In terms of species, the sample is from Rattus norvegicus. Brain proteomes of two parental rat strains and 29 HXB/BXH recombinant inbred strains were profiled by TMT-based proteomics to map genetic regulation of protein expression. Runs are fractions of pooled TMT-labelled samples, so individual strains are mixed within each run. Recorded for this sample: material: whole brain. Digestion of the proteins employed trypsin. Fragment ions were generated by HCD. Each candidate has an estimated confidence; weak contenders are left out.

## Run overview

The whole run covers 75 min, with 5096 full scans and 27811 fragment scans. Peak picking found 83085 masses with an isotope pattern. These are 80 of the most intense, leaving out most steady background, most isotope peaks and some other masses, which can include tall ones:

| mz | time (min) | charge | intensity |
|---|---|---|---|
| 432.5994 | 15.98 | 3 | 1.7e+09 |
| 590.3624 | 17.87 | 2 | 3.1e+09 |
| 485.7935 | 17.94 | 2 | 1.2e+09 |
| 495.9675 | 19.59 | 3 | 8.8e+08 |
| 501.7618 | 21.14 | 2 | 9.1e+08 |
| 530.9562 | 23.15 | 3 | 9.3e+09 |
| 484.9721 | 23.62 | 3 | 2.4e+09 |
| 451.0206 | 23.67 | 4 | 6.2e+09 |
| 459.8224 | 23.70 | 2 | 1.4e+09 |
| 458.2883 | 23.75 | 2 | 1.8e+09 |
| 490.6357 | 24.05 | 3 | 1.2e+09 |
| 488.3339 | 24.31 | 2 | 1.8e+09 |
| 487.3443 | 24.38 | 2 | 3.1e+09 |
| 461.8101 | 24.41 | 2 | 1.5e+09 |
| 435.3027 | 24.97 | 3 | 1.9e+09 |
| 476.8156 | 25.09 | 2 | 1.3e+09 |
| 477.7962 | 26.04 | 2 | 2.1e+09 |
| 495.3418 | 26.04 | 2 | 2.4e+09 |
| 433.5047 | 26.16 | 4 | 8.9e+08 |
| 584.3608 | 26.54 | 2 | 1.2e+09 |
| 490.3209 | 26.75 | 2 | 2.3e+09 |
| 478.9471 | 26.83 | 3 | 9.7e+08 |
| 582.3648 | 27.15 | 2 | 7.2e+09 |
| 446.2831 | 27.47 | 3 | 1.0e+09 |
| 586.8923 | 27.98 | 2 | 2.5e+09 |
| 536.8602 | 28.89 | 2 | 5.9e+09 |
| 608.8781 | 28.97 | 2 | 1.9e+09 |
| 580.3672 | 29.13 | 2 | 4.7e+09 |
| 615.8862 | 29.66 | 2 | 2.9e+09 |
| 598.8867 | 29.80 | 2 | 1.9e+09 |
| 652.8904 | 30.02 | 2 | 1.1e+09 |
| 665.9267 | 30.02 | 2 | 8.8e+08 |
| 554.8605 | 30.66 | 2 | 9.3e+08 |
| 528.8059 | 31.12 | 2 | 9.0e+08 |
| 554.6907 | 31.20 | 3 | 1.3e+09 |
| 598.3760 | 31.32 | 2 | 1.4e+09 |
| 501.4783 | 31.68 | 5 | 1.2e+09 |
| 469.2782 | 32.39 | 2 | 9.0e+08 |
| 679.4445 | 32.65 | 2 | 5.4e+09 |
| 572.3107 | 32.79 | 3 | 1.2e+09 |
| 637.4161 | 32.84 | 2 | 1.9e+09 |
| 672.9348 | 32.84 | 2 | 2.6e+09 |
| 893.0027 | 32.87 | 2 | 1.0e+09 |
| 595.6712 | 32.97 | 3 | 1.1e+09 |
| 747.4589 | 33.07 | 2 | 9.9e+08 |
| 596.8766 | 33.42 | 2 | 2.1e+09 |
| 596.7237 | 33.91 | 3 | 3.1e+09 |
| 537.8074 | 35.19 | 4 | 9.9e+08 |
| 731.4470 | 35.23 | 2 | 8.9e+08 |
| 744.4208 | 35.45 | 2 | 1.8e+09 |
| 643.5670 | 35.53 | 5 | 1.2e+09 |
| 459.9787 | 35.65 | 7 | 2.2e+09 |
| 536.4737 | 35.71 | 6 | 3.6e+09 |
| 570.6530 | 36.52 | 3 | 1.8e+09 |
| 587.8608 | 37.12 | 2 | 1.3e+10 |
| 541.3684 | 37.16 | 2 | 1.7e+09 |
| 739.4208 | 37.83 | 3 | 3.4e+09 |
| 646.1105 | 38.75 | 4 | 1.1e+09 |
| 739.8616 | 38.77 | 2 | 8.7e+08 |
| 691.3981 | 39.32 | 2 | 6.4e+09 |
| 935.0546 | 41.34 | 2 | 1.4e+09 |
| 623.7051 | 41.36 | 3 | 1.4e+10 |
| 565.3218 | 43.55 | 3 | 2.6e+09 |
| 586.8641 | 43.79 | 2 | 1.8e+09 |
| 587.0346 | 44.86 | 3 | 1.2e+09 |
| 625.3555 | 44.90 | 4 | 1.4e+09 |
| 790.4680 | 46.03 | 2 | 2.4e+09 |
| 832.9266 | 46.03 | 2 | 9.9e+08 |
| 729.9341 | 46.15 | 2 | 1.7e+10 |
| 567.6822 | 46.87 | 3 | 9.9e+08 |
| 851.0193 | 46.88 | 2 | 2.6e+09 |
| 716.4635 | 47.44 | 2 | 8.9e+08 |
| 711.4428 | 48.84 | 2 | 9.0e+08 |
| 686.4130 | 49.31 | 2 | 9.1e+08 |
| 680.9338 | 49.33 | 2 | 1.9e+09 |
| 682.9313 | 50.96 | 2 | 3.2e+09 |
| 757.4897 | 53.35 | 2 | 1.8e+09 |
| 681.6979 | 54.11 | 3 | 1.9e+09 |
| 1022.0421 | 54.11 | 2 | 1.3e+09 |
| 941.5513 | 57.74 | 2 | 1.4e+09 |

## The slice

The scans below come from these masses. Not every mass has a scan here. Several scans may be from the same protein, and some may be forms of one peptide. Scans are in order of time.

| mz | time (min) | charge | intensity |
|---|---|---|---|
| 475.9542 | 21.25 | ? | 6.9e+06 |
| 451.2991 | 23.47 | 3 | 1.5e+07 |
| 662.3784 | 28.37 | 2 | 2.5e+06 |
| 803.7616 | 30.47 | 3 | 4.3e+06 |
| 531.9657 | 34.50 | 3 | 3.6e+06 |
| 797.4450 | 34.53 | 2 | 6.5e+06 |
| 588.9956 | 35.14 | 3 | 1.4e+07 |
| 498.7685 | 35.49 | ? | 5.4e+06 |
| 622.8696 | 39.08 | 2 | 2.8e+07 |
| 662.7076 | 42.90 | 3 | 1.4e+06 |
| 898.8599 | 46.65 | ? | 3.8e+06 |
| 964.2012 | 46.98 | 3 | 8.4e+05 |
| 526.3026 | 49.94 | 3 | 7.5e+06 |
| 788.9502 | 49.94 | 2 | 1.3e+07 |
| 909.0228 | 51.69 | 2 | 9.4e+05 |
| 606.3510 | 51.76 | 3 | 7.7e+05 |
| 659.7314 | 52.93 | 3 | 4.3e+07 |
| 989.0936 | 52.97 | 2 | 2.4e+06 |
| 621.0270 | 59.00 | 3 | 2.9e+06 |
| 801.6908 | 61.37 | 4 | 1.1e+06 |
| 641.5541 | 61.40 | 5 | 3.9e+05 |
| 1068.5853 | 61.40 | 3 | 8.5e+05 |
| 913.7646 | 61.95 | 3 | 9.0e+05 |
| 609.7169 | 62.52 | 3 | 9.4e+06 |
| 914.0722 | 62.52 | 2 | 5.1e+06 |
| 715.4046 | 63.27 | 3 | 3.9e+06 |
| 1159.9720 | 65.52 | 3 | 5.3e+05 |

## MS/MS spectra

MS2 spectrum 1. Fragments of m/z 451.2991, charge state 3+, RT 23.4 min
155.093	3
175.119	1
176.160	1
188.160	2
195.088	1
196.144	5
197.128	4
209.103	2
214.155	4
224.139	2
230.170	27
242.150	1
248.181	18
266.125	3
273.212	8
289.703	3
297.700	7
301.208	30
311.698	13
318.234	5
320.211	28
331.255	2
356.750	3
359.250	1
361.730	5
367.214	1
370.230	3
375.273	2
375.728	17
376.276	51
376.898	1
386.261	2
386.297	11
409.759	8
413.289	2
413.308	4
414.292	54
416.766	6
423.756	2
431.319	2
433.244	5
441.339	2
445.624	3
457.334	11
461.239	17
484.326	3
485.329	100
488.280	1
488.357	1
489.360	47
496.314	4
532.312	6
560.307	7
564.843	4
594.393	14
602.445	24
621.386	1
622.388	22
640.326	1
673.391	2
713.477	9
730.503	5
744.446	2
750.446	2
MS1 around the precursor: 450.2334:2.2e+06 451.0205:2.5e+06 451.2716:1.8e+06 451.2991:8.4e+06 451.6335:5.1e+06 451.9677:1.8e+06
Identified fragments: 209.103 -> internal AH | 214.155 -> internal QL-CO | 230.170 -> tag ion | 242.150 -> internal QL | 266.125 -> internal HQ | 273.212 -> a_1 | 301.208 -> b_1 | 311.698 -> b_4^2 | 359.250 -> y_1-NH3 | 367.214 -> b_5-NH3^2 | 375.728 -> b_5^2 | 376.276 -> y_1 | 386.297 -> a_2 | 414.292 -> b_2 | 423.756 -> b_6-NH3^2 | 445.624 -> precursor-NH3^3 | 457.334 -> a_3 | 485.329 -> b_3 | 489.360 -> y_2 | 594.393 -> a_4 | 602.445 -> y_3 | 622.388 -> b_4 | 713.477 -> y_4-NH3 | 730.503 -> y_4 | 750.446 -> b_5
Proposed peptide: (+229.16)-AIAHQLIK(+229.16) 0.99
Protein: NAD-capped RNA hydrolase NUDT12 (Nudt12, A6JR91)

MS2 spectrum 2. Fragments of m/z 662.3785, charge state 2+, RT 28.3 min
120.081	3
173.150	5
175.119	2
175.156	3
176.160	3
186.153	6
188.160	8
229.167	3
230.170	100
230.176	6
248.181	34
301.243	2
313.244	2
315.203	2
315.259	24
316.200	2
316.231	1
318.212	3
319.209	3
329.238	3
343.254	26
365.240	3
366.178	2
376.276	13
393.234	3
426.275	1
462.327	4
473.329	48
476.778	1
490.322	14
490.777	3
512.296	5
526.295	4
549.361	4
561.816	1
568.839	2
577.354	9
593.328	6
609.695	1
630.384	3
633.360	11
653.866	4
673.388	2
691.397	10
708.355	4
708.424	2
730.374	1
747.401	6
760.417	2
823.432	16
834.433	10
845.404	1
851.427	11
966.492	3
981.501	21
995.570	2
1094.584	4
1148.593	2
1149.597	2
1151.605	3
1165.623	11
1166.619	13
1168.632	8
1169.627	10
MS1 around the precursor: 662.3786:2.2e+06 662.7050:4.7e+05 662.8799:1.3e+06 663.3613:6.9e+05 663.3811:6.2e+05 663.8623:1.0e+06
Identified fragments: 120.081 -> immonium F | 230.170 -> tag ion | 315.259 -> a_1 | 343.254 -> b_1 | 376.276 -> y_1 | 462.327 -> a_2 | 473.329 -> y_2 | 490.322 -> b_2 | 549.361 -> a_3 | 577.354 -> b_3 | 633.360 -> y_3 | 653.866 -> precursor-NH3^2 | 673.388 -> b_4-H2O | 691.397 -> b_4 | 730.374 -> y_4-NH3 | 747.401 -> y_4 | 823.432 -> a_5 | 834.433 -> y_5 | 851.427 -> b_5 | 981.501 -> y_6
Proposed peptide: (+229.16)-IFSNC(+57.02)PK(+229.16) 0.99
Protein: Serine/threonine-protein kinase A-Raf (Araf, P14056)

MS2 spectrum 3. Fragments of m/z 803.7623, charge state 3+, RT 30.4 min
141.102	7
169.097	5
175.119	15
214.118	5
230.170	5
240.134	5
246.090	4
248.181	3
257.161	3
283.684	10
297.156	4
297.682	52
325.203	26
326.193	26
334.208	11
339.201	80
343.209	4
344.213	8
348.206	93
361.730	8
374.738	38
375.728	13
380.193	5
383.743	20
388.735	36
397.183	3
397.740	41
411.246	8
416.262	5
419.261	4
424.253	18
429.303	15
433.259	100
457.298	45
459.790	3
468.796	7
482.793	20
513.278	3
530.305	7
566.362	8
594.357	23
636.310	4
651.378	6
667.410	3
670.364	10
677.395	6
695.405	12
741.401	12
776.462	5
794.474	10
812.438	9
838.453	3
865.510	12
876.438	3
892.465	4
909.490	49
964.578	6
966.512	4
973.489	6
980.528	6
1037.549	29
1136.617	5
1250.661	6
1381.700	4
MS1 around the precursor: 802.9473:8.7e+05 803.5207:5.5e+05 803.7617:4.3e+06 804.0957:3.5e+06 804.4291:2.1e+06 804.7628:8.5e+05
Identified fragments: 141.102 -> internal AP-CO | 169.097 -> internal AP | 175.119 -> y_1 | 214.118 -> internal NV | 230.170 -> tag ion | 240.134 -> internal APA | 246.090 -> internal MN | 257.161 -> y_2-NH3 | 297.156 -> internal GAPA | 297.682 -> b_4^2 | 339.201 -> b_5-H2O^2 | 344.213 -> b_2 | 348.206 -> b_5^2 | 388.735 -> b_6-H2O^2 | 397.740 -> b_6^2 | 416.262 -> y_4 | 424.253 -> b_7-H2O^2 | 429.303 -> a_3 | 433.259 -> b_7^2 | 457.298 -> b_3 | 482.793 -> b_8^2 | 513.278 -> y_5-NH3 | 530.305 -> y_5 | 566.362 -> a_4 | 594.357 -> b_4 | 667.410 -> a_5 | 670.364 -> y_7-CH4SO | 677.395 -> b_5-H2O | 695.405 -> b_5 | 741.401 -> y_8-CH4SO | 776.462 -> b_6-H2O | 794.474 -> b_6 | 812.438 -> y_9-CH4SO | 865.510 -> b_7 | 876.438 -> y_9 | 909.490 -> y_10-CH4SO | 964.578 -> b_8 | 973.489 -> y_10 | 980.528 -> y_11-CH4SO | 1037.549 -> y_12-CH4SO | 1136.617 -> y_13-CH4SO | 1250.661 -> y_14-CH4SO | 1381.700 -> y_15-CH4SO
Proposed peptide: (+229.16)-GGLHTVAVMNVGAPAAGM(+15.99)NAAVR 0.99
Protein: ATP-dependent 6-phosphofructokinase, muscle type (Pfkm, P47858)

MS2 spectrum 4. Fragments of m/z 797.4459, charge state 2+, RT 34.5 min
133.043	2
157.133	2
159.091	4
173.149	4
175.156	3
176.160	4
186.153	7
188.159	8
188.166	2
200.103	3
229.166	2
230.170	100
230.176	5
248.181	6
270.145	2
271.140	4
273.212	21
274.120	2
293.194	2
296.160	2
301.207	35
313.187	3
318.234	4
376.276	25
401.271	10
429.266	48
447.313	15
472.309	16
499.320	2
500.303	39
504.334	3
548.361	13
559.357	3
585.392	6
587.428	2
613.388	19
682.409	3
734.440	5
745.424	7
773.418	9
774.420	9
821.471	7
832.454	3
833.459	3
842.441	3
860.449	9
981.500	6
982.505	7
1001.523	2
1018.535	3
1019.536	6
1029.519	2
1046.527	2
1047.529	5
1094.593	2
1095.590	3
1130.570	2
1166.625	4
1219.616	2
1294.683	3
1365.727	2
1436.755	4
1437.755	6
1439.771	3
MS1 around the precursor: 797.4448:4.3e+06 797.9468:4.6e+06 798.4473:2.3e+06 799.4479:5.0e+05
Identified fragments: 133.043 -> immonium C(cam) | 159.091 -> immonium W | 200.103 -> internal QA | 230.170 -> tag ion | 273.212 -> a_1 | 274.120 -> internal LC(+57.02) | 301.207 -> b_1 | 313.187 -> internal QAL | 376.276 -> y_1 | 401.271 -> a_2 | 429.266 -> b_2 | 447.313 -> y_2 | 472.309 -> a_3 | 500.303 -> b_3 | 548.361 -> y_3 | 585.392 -> a_4 | 613.388 -> b_4 | 734.440 -> y_4 | 745.424 -> a_5 | 773.418 -> b_5 | 821.471 -> y_5 | 832.454 -> a_6 | 833.459 -> a_6 isotope | 842.441 -> b_6-H2O | 860.449 -> b_6 | 981.500 -> y_6 | 982.505 -> y_6 isotope | 1018.535 -> a_7 | 1046.527 -> b_7 | 1094.593 -> y_7
Proposed peptide: (+229.16)-AQALC(+57.02)SWTAK(+229.16) 0.99
Protein: a variant or close relative of Intersectin-1 (Itsn1, Q9WVE9)

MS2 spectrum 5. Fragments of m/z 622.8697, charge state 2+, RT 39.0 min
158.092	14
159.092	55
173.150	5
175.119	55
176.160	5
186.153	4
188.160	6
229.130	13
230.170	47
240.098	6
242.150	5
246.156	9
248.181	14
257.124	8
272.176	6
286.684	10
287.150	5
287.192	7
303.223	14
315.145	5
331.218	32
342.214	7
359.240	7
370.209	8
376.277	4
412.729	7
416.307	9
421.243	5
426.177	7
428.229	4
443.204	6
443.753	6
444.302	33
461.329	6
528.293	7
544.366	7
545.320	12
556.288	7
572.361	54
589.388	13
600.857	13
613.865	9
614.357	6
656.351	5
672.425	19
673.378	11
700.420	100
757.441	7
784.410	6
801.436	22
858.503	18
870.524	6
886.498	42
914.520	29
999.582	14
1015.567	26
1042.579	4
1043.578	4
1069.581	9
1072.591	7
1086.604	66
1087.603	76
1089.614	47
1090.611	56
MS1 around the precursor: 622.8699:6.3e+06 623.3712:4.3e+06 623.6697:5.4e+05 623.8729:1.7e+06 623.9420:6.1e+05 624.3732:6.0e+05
Identified fragments: 158.092 -> y_1-NH3 | 159.092 -> immonium W | 175.119 -> y_1 | 229.130 -> y_2-NH3 | 230.170 -> tag ion | 242.150 -> internal IQ | 246.156 -> y_2 | 257.124 -> internal QQ | 287.150 -> internal QW-CO | 303.223 -> a_1 | 315.145 -> internal QW | 331.218 -> b_1 | 342.214 -> y_3-NH3 | 359.240 -> y_3 | 370.209 -> internal IQQ | 416.307 -> a_2 | 428.229 -> internal QWL | 443.204 -> internal QQW | 444.302 -> b_2 | 528.293 -> y_4-NH3 | 544.366 -> a_3 | 545.320 -> y_4 | 556.288 -> internal IQQW | 572.361 -> b_3 | 613.865 -> precursor-H2O^2 | 614.357 -> precursor-NH3^2 | 656.351 -> y_5-NH3 | 672.425 -> a_4 | 673.378 -> y_5 | 700.420 -> b_4 | 784.410 -> y_6-NH3 | 801.436 -> y_6 | 858.503 -> a_5 | 886.498 -> b_5 | 914.520 -> y_7 | 999.582 -> b_6
Proposed peptide: (+229.16)-TIQQWLAR 0.99
Protein: BMP/retinoic acid-inducible neural-specific protein 1 (Brinp1, Q925T8)

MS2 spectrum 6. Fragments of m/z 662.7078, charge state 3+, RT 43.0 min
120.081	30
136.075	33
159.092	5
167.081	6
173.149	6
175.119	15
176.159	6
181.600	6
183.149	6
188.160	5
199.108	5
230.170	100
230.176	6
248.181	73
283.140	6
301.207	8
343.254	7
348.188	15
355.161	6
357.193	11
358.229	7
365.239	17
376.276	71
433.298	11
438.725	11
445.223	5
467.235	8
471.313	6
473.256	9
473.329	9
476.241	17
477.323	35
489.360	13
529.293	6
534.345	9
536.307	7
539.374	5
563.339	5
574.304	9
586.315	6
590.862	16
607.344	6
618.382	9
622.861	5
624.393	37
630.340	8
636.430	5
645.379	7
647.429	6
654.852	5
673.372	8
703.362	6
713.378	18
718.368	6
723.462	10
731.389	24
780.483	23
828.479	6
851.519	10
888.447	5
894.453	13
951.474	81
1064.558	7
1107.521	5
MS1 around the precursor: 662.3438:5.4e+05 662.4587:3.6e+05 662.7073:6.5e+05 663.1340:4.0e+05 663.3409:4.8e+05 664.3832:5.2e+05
Identified fragments: 120.081 -> immonium F | 136.075 -> immonium Y | 230.170 -> tag ion | 301.207 -> b_1 | 376.276 -> y_1 | 477.323 -> y_2 | 529.293 -> b_3 | 624.393 -> y_3 | 630.340 -> b_4 | 713.378 -> b_5-H2O | 723.462 -> y_4 | 731.389 -> b_5 | 780.483 -> y_5 | 851.519 -> y_6 | 894.453 -> b_6 | 951.474 -> b_7 | 1064.558 -> b_8
Proposed peptide: (+229.16)-ANNTTYGLAAGVFTK(+229.16) 0.99
Protein: Aldehyde dehydrogenase 1A1 (Aldh1a1, P51647)

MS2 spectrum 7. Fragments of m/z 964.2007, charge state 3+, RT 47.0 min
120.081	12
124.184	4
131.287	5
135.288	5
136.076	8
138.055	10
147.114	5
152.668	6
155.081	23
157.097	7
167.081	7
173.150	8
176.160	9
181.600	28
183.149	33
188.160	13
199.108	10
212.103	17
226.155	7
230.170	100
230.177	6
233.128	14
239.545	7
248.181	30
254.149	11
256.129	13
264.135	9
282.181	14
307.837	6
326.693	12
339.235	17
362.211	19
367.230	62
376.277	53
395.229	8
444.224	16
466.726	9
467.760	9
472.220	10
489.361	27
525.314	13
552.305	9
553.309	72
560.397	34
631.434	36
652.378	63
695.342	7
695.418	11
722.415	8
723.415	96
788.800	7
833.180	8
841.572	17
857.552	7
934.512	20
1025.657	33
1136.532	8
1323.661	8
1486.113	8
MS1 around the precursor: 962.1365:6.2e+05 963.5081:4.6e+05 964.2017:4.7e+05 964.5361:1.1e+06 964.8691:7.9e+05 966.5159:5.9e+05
Identified fragments: 136.076 -> immonium Y | 155.081 -> internal PG | 157.097 -> internal GV | 199.108 -> internal TP | 212.103 -> internal PGG | 230.170 -> tag ion | 254.149 -> internal PGV | 256.129 -> internal TPG | 282.181 -> internal PIA | 326.693 -> b_3^2 | 339.235 -> a_1 | 362.211 -> b_4^2 | 367.230 -> b_1 | 376.277 -> y_1 | 395.229 -> internal PSPI | 467.760 -> b_7^2 | 472.220 -> internal PGGPY | 489.361 -> y_2 | 525.314 -> a_2 | 553.309 -> b_2 | 560.397 -> y_3 | 631.434 -> y_4 | 652.378 -> b_3 | 695.418 -> a_4 | 723.415 -> b_4 | 841.572 -> y_6 | 934.512 -> b_7 | 1025.657 -> y_8
Proposed peptide: (+229.16)-HWVAPGGPYSTETPGVPSPIAALK(+229.16) 0.90
Protein: Interferon regulatory factor 2 binding protein 1 (Irf2bp1, D4AAZ8)

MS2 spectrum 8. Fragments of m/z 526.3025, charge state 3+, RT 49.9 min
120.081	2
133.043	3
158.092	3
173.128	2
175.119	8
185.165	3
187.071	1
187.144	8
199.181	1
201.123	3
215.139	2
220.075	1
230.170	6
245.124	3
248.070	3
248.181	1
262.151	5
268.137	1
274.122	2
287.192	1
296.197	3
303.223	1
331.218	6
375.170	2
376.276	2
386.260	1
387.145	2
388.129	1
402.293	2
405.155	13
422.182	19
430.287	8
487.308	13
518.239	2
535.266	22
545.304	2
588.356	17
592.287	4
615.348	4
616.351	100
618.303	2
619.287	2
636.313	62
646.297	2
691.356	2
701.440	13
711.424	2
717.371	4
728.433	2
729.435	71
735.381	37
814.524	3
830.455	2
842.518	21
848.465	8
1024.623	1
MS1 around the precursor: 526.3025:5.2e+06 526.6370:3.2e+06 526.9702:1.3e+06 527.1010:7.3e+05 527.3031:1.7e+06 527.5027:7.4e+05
Identified fragments: 133.043 -> immonium C(cam) | 158.092 -> y_1-NH3 | 173.128 -> internal VT-CO | 175.119 -> y_1 | 187.071 -> internal GE | 187.144 -> internal TI-CO | 201.123 -> internal VT | 215.139 -> internal TI | 220.075 -> internal C(+57.02)S-CO | 230.170 -> tag ion | 245.124 -> y_2-NH3 | 248.070 -> internal C(+57.02)S | 262.151 -> y_2 | 268.137 -> y_4^2 | 274.122 -> internal IC(+57.02) | 303.223 -> a_1 | 331.218 -> b_1 | 375.170 -> internal TIC(+57.02) | 402.293 -> a_2 | 405.155 -> y_3-NH3 | 422.182 -> y_3 | 430.287 -> b_2 | 487.308 -> b_3 | 518.239 -> y_4-NH3 | 535.266 -> y_4 | 588.356 -> a_4 | 616.351 -> b_4 | 618.303 -> y_5-H2O | 619.287 -> y_5-NH3 | 636.313 -> y_5 | 701.440 -> a_5 | 711.424 -> b_5-H2O | 717.371 -> y_6-H2O | 729.435 -> b_5 | 735.381 -> y_6 | 814.524 -> a_6 | 830.455 -> y_7-H2O | 842.518 -> b_6 | 848.465 -> y_7 | 1024.623 -> b_8-H2O
Proposed peptide: (+229.16)-TVGELLVTIC(+57.02)SR 0.99
Protein: Talin 2 (Tln2, D3ZA84)

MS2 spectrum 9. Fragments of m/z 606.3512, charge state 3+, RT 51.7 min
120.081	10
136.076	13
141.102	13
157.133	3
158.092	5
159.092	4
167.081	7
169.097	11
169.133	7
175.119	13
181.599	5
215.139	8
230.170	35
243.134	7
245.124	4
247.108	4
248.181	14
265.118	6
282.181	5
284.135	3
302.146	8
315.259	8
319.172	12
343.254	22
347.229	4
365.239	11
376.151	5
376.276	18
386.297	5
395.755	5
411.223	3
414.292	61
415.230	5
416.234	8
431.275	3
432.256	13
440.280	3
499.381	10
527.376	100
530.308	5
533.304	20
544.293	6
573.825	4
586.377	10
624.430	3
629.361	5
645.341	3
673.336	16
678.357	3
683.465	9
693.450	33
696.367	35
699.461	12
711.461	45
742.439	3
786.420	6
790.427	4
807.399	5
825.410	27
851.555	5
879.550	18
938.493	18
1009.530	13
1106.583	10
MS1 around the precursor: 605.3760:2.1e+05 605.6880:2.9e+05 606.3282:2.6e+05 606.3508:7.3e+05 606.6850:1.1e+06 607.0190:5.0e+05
Identified fragments: 136.076 -> immonium Y | 141.102 -> internal PA-CO | 158.092 -> y_1-NH3 | 169.097 -> internal PA | 175.119 -> y_1 | 215.139 -> internal TL | 230.170 -> tag ion | 243.134 -> internal LE | 245.124 -> y_2-NH3 | 247.108 -> internal YT-H2O | 265.118 -> internal YT | 282.181 -> internal ALP | 302.146 -> y_3-NH3 | 315.259 -> a_1 | 319.172 -> y_3 | 343.254 -> b_1 | 386.297 -> a_2 | 411.223 -> internal PALE | 414.292 -> b_2 | 415.230 -> y_4-NH3 | 432.256 -> y_4 | 499.381 -> a_3 | 527.376 -> b_3 | 533.304 -> y_5 | 624.430 -> b_4 | 678.357 -> y_6-H2O | 683.465 -> a_5 | 693.450 -> b_5-H2O | 696.367 -> y_6 | 711.461 -> b_5 | 807.399 -> y_7-H2O | 825.410 -> y_7 | 851.555 -> a_7 | 879.550 -> b_7 | 938.493 -> y_8 | 1009.530 -> y_9 | 1106.583 -> y_10
Proposed peptide: (+229.16)-LALPSPALEYTLGSR 0.99
Protein: Interferon regulatory factor 2 binding protein 1 (Irf2bp1, D4AAZ8)

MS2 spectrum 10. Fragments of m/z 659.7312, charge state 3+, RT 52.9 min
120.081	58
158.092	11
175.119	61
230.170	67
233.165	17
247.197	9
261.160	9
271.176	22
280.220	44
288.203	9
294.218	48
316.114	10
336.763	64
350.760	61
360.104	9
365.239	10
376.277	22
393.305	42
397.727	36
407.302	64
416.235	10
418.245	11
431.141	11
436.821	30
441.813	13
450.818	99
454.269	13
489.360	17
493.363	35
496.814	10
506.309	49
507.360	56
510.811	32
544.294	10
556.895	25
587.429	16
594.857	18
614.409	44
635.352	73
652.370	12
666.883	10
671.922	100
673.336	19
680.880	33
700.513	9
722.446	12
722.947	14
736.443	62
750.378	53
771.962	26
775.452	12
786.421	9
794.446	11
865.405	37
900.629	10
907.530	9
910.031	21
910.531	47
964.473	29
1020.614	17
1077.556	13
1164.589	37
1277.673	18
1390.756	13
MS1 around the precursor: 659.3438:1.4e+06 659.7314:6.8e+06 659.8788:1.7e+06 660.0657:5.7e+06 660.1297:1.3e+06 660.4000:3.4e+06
Identified fragments: 120.081 -> immonium F | 158.092 -> y_1-NH3 | 175.119 -> y_1 | 230.170 -> tag ion | 233.165 -> internal FI-CO | 261.160 -> internal FI | 271.176 -> y_2-NH3 | 288.203 -> y_2 | 294.218 -> b_1^2 | 316.114 -> internal DEA | 350.760 -> b_2^2 | 360.104 -> internal DDE | 407.302 -> b_3^2 | 418.245 -> y_3-NH3 | 431.141 -> internal DDEA | 441.813 -> b_4-H2O^2 | 450.818 -> b_4^2 | 506.309 -> y_4 | 507.360 -> b_5^2 | 556.895 -> b_6^2 | 587.429 -> b_1 | 614.409 -> b_7^2 | 635.352 -> y_5 | 671.922 -> b_8^2 | 700.513 -> b_2 | 736.443 -> b_9^2 | 750.378 -> y_6 | 771.962 -> b_10^2 | 865.405 -> y_7 | 900.629 -> b_4 | 964.473 -> y_8 | 1077.556 -> y_9 | 1164.589 -> y_10 | 1277.673 -> y_11 | 1390.756 -> y_12
Proposed peptide: (+229.16)-K(+229.16)LLSLVDDEAFIR 0.99
Protein: Glycogen phosphorylase, brain form (Pygb, P53534)

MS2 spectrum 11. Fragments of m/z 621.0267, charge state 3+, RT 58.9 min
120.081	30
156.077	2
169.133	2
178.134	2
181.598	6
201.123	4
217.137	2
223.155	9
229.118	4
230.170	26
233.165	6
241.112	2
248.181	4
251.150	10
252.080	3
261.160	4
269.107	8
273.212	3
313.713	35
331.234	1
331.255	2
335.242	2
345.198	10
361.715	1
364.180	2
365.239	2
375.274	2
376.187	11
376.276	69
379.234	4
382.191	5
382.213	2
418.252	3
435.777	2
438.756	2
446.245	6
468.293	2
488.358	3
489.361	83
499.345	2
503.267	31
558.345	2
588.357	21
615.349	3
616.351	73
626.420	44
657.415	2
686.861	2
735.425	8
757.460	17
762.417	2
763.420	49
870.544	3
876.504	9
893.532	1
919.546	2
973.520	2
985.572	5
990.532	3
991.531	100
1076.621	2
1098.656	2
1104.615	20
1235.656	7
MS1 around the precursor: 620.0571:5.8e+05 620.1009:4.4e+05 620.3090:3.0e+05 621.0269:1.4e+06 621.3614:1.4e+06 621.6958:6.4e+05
Identified fragments: 120.081 -> immonium F | 201.123 -> internal LD-CO | 223.155 -> internal HL-CO | 229.118 -> internal LD | 230.170 -> tag ion | 233.165 -> internal IF-CO | 241.112 -> internal MH-CO | 251.150 -> internal HL | 261.160 -> internal IF | 269.107 -> internal MH | 313.713 -> y_3^2 | 345.198 -> b_1 | 376.187 -> internal FLD | 376.276 -> y_1 | 379.234 -> y_4^2 | 382.191 -> internal LMH | 418.252 -> a_2 | 435.777 -> y_5^2 | 446.245 -> b_2 | 489.361 -> y_2 | 503.267 -> b_3 | 588.357 -> a_4 | 615.349 -> precursor-NH3^3 | 616.351 -> b_4 | 626.420 -> y_3 | 686.861 -> b_10^2 | 735.425 -> a_5 | 757.460 -> y_4 | 763.420 -> b_5 | 870.544 -> y_5 | 876.504 -> b_6 | 973.520 -> b_7-H2O | 985.572 -> y_6 | 991.531 -> b_7 | 1076.621 -> a_8 | 1098.656 -> y_7 | 1104.615 -> b_8 | 1235.656 -> b_9
Proposed peptide: (+229.16)-DTGIFLDLMHLK(+229.16) 0.99
Protein: X-ray repair cross-complementing protein 6 (G22p1, Q8VIB1)

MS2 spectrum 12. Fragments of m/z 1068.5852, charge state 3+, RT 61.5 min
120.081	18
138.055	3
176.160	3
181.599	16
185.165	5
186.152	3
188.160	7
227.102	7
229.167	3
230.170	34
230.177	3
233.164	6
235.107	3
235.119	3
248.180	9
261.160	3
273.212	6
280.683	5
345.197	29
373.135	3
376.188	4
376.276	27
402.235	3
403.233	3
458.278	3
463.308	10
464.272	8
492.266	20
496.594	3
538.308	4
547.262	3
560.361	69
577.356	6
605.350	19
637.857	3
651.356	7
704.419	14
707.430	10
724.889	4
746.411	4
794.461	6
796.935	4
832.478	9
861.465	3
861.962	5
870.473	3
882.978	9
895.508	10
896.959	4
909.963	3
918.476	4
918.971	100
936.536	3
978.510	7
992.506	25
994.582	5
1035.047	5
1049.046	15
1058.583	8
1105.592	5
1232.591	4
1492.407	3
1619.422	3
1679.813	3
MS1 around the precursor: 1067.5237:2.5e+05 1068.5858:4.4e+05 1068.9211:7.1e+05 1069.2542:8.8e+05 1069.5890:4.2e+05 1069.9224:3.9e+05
Identified fragments: 120.081 -> immonium F | 227.102 -> internal PE | 230.170 -> tag ion | 233.164 -> internal FI-CO | 235.107 -> internal SF | 261.160 -> internal FI | 280.683 -> y_3^2 | 345.197 -> b_1 | 376.188 -> internal DFI | 376.276 -> y_1 | 463.308 -> y_2 | 464.272 -> a_2 | 492.266 -> b_2 | 538.308 -> b_7^2 | 560.361 -> y_3 | 577.356 -> a_3 | 605.350 -> b_3 | 651.356 -> b_9^2 | 704.419 -> b_4 | 707.430 -> y_4 | 724.889 -> b_10^2 | 794.461 -> y_5 | 832.478 -> b_5 | 861.465 -> b_13^2 | 861.962 -> b_13^2 isotope | 895.508 -> y_6 | 909.963 -> b_14-H2O^2 | 918.971 -> b_14^2 | 992.506 -> b_15^2 | 994.582 -> y_7 | 1049.046 -> b_16^2 | 1058.583 -> b_7-NH3 | 1105.592 -> b_17^2
Proposed peptide: (+229.16)-DFIVQSRPEFATTDFILVTSFPSK(+229.16) 0.99
Protein: UBX domain-containing protein 2B (Ubxn2b, P0C627)

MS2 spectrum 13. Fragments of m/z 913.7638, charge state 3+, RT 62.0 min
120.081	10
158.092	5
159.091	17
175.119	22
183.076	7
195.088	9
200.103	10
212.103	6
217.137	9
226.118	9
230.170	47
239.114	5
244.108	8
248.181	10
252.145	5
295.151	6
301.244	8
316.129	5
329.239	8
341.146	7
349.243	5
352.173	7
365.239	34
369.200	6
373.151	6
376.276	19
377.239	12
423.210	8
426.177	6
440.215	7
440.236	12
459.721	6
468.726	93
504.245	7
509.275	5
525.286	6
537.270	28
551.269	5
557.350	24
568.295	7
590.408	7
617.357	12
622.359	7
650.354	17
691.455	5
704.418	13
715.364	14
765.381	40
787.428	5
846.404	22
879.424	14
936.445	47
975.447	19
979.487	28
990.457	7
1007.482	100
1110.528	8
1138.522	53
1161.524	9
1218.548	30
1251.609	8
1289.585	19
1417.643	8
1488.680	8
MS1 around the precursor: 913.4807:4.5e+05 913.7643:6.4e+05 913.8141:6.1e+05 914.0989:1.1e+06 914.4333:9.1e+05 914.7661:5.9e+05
Identified fragments: 120.081 -> immonium F | 158.092 -> y_1-NH3 | 159.091 -> immonium W | 175.119 -> y_1 | 195.088 -> internal GH | 200.103 -> internal AQ | 230.170 -> tag ion | 244.108 -> internal GW | 295.151 -> y_2-NH3 | 316.129 -> internal WE | 349.243 -> a_1 | 352.173 -> y_3-NH3 | 369.200 -> y_3 | 373.151 -> internal GWE | 377.239 -> b_1 | 423.210 -> y_4-NH3 | 440.236 -> y_4 | 509.275 -> a_2 | 537.270 -> b_2 | 551.269 -> y_5-NH3 | 568.295 -> y_5 | 622.359 -> a_3 | 650.354 -> b_3 | 715.364 -> y_6 | 765.381 -> b_4 | 846.404 -> y_7 | 879.424 -> b_5 | 936.445 -> b_6 | 975.447 -> y_8 | 979.487 -> a_7 | 990.457 -> b_7-NH3 | 1007.482 -> b_7 | 1110.528 -> a_8 | 1138.522 -> b_8 | 1161.524 -> y_9 | 1218.548 -> y_10 | 1251.609 -> b_9 | 1289.585 -> y_11 | 1417.643 -> y_12 | 1488.680 -> y_13
Proposed peptide: (+229.16)-FC(+57.02)IDNGAMIAQAGWEMFQAGHR 0.99
Protein: tRNA N6-adenosine threonylcarbamoyltransferase (Osgep, Q9WVS2)

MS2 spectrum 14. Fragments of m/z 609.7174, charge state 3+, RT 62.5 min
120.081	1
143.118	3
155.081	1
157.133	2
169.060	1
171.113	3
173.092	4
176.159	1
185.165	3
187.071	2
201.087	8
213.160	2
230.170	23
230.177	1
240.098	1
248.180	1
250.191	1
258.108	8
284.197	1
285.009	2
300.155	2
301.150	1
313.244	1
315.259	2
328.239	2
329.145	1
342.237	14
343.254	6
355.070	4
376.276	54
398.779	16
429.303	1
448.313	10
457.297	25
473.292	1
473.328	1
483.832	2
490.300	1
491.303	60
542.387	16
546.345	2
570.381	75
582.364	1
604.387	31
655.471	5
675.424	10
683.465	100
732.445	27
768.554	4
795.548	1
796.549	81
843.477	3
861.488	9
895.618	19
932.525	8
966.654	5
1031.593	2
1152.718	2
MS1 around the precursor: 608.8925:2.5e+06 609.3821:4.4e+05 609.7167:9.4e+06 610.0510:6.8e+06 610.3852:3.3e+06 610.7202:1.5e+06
Identified fragments: 143.118 -> internal VA-CO | 169.060 -> internal EG-H2O | 171.113 -> internal VA | 173.092 -> internal AE-CO | 185.165 -> internal IV-CO | 187.071 -> internal EG | 201.087 -> internal AE | 213.160 -> internal IV | 230.170 -> tag ion | 240.098 -> internal AEG-H2O | 258.108 -> internal AEG | 284.197 -> internal IVA | 300.155 -> internal VAE | 315.259 -> a_1 | 329.145 -> internal AEGA | 343.254 -> b_1 | 376.276 -> y_1 | 429.303 -> a_2 | 457.297 -> b_2 | 473.292 -> y_2-H2O | 491.303 -> y_2 | 542.387 -> a_3 | 570.381 -> b_3 | 604.387 -> y_3 | 655.471 -> a_4 | 675.424 -> y_4 | 683.465 -> b_4 | 732.445 -> y_5 | 768.554 -> a_5 | 796.549 -> b_5 | 843.477 -> y_6-H2O | 861.488 -> y_6 | 895.618 -> b_6 | 932.525 -> y_7 | 966.654 -> b_7 | 1031.593 -> y_8 | 1152.718 -> b_9
Proposed peptide: (+229.16)-LNIIIVAEGAIDK(+229.16) 0.99
Protein: ATP-dependent 6-phosphofructokinase, muscle type (Pfkm, P47858)

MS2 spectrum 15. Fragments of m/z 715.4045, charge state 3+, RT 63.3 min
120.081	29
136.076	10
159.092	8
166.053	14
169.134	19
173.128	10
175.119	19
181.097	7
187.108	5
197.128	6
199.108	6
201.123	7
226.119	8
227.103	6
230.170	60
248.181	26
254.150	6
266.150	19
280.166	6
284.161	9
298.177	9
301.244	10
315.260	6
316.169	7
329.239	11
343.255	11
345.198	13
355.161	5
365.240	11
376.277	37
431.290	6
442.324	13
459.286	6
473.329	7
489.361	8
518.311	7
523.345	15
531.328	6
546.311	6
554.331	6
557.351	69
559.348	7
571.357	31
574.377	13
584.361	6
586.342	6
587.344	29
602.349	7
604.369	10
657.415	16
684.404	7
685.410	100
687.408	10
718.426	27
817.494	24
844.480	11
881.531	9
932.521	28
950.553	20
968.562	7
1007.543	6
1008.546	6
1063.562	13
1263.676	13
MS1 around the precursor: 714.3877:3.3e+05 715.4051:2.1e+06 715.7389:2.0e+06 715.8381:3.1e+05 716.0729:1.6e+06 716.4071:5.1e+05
Identified fragments: 120.081 -> immonium F | 169.134 -> internal PV-CO | 173.128 -> internal SL-CO | 175.119 -> y_1 | 181.097 -> internal PT-H2O | 187.108 -> internal VS | 197.128 -> internal PV | 199.108 -> internal PT | 201.123 -> internal SL | 226.119 -> internal QP | 230.170 -> tag ion | 266.150 -> internal PVS-H2O | 280.166 -> internal PTV-H2O | 284.161 -> internal PVS | 298.177 -> internal PTV | 301.244 -> a_1 | 329.239 -> b_1 | 442.324 -> b_2 | 554.331 -> y_5-NH3 | 557.351 -> b_3 | 571.357 -> y_5 | 657.415 -> a_4 | 685.410 -> b_4 | 718.426 -> y_6 | 817.494 -> y_7 | 881.531 -> b_6 | 932.521 -> y_8 | 950.553 -> b_7-H2O | 968.562 -> b_7 | 1063.562 -> y_9 | 1263.676 -> y_11
Proposed peptide: (+229.16)-VLDQPVSLMDVFPTVVR 0.99
Protein: Steryl-sulfatase (Arsl, Q32KK0)

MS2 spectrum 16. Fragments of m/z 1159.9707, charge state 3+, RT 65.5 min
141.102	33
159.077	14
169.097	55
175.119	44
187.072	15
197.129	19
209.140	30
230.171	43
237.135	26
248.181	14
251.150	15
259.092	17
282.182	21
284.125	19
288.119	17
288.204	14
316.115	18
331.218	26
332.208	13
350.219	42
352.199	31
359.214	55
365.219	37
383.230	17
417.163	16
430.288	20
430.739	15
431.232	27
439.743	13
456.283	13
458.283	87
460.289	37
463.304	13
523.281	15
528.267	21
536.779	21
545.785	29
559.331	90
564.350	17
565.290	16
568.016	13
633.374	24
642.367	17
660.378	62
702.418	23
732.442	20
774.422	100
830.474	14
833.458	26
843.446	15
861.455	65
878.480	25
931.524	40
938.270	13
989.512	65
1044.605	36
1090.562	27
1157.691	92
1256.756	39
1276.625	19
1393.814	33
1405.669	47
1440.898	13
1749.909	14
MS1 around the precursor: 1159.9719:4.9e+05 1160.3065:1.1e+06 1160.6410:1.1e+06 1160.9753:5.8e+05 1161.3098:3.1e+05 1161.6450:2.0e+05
Identified fragments: 141.102 -> internal AP-CO | 159.077 -> internal TG | 169.097 -> internal AP | 175.119 -> y_1 | 187.072 -> internal GE | 209.140 -> internal HV-CO | 230.171 -> tag ion | 237.135 -> internal HV | 251.150 -> internal LH | 259.092 -> internal EE | 282.182 -> internal IAP | 288.119 -> internal TGE | 288.204 -> y_2 | 316.115 -> internal GEE | 331.218 -> a_1 | 350.219 -> internal LHV | 352.199 -> internal TLH | 359.214 -> b_1 | 383.230 -> internal PALT | 417.163 -> internal TGEE | 430.288 -> a_2 | 456.283 -> internal LITQ | 458.283 -> b_2 | 460.289 -> y_4 | 463.304 -> internal LHVL | 559.331 -> b_3 | 633.374 -> internal PALTLH | 642.367 -> b_4-H2O | 660.378 -> b_4 | 702.418 -> y_6 | 774.422 -> b_5 | 830.474 -> y_7 | 833.458 -> a_6 | 843.446 -> b_6-H2O | 861.455 -> b_6 | 931.524 -> y_8 | 989.512 -> b_7 | 1044.605 -> y_9 | 1090.562 -> b_8 | 1157.691 -> y_10 | 1256.756 -> y_11 | 1276.625 -> b_10 | 1393.814 -> y_12 | 1405.669 -> b_11
Proposed peptide: (+229.16)-EVTTNSQTGEEIAPALTLHVLITQLETALR 0.99
Protein: RING-type E3 ubiquitin transferase (Dzip3, D4A1V8)

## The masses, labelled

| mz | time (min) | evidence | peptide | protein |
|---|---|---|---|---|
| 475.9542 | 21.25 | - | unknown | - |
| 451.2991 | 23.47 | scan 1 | (+229.16)-AIAHQLIK(+229.16) | Nudt12 |
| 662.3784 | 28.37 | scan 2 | (+229.16)-IFSNC(+57.02)PK(+229.16) | Araf |
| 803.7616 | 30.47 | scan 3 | (+229.16)-GGLHTVAVMNVGAPAAGM(+15.99)NAAVR | Pfkm |
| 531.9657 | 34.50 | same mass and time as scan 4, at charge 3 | (+229.16)-AQALC(+57.02)SWTAK(+229.16) | a variant or close relative of Itsn1 |
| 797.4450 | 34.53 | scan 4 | (+229.16)-AQALC(+57.02)SWTAK(+229.16) | a variant or close relative of Itsn1 |
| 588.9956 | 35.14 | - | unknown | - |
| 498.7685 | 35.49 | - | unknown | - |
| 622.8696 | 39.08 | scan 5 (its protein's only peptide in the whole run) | (+229.16)-TIQQWLAR | Brinp1 (rests on one peptide) |
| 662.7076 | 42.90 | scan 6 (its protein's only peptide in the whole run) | (+229.16)-ANNTTYGLAAGVFTK(+229.16) | Aldh1a1 (rests on one peptide) |
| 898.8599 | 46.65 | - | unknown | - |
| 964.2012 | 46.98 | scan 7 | (+229.16)-HWVAPGGPYSTETPGVPSPIAALK(+229.16) | Irf2bp1 |
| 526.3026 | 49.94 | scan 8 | (+229.16)-TVGELLVTIC(+57.02)SR | Tln2 |
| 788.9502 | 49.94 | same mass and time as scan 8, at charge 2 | (+229.16)-TVGELLVTIC(+57.02)SR | Tln2 |
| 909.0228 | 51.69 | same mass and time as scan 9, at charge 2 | (+229.16)-LALPSPALEYTLGSR | Irf2bp1 |
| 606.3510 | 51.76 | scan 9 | (+229.16)-LALPSPALEYTLGSR | Irf2bp1 |
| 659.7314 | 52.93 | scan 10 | (+229.16)-K(+229.16)LLSLVDDEAFIR | Pygb |
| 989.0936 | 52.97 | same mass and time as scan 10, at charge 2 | (+229.16)-K(+229.16)LLSLVDDEAFIR | Pygb |
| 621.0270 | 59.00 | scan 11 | (+229.16)-DTGIFLDLMHLK(+229.16) | G22p1 |
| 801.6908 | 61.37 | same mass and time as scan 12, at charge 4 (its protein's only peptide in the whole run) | (+229.16)-DFIVQSRPEFATTDFILVTSFPSK(+229.16) | Ubxn2b (rests on one peptide) |
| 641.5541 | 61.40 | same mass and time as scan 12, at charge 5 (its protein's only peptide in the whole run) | (+229.16)-DFIVQSRPEFATTDFILVTSFPSK(+229.16) | Ubxn2b (rests on one peptide) |
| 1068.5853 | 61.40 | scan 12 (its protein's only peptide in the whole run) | (+229.16)-DFIVQSRPEFATTDFILVTSFPSK(+229.16) | Ubxn2b (rests on one peptide) |
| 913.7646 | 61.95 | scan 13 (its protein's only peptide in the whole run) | (+229.16)-FC(+57.02)IDNGAMIAQAGWEMFQAGHR | Osgep (rests on one peptide) |
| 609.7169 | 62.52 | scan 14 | (+229.16)-LNIIIVAEGAIDK(+229.16) | Pfkm |
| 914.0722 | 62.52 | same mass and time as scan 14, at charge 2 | (+229.16)-LNIIIVAEGAIDK(+229.16) | Pfkm |
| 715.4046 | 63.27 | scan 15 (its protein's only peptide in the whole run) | (+229.16)-VLDQPVSLMDVFPTVVR | Arsl (rests on one peptide) |
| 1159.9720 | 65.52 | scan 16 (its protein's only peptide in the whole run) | (+229.16)-EVTTNSQTGEEIAPALTLHVLITQLETALR | Dzip3 (rests on one peptide) |

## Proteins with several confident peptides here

- Scans 3 and 14: 2 peptides of ATP-dependent 6-phosphofructokinase, muscle type (Pfkm, P47858). These scans cover residues 257-269 and 398-420 of its 780 residues.
- Scans 7 and 9: 2 peptides of Interferon regulatory factor 2 binding protein 1 (Irf2bp1, D4AAZ8). These scans cover residues 121-135 and 404-427 of its 584 residues.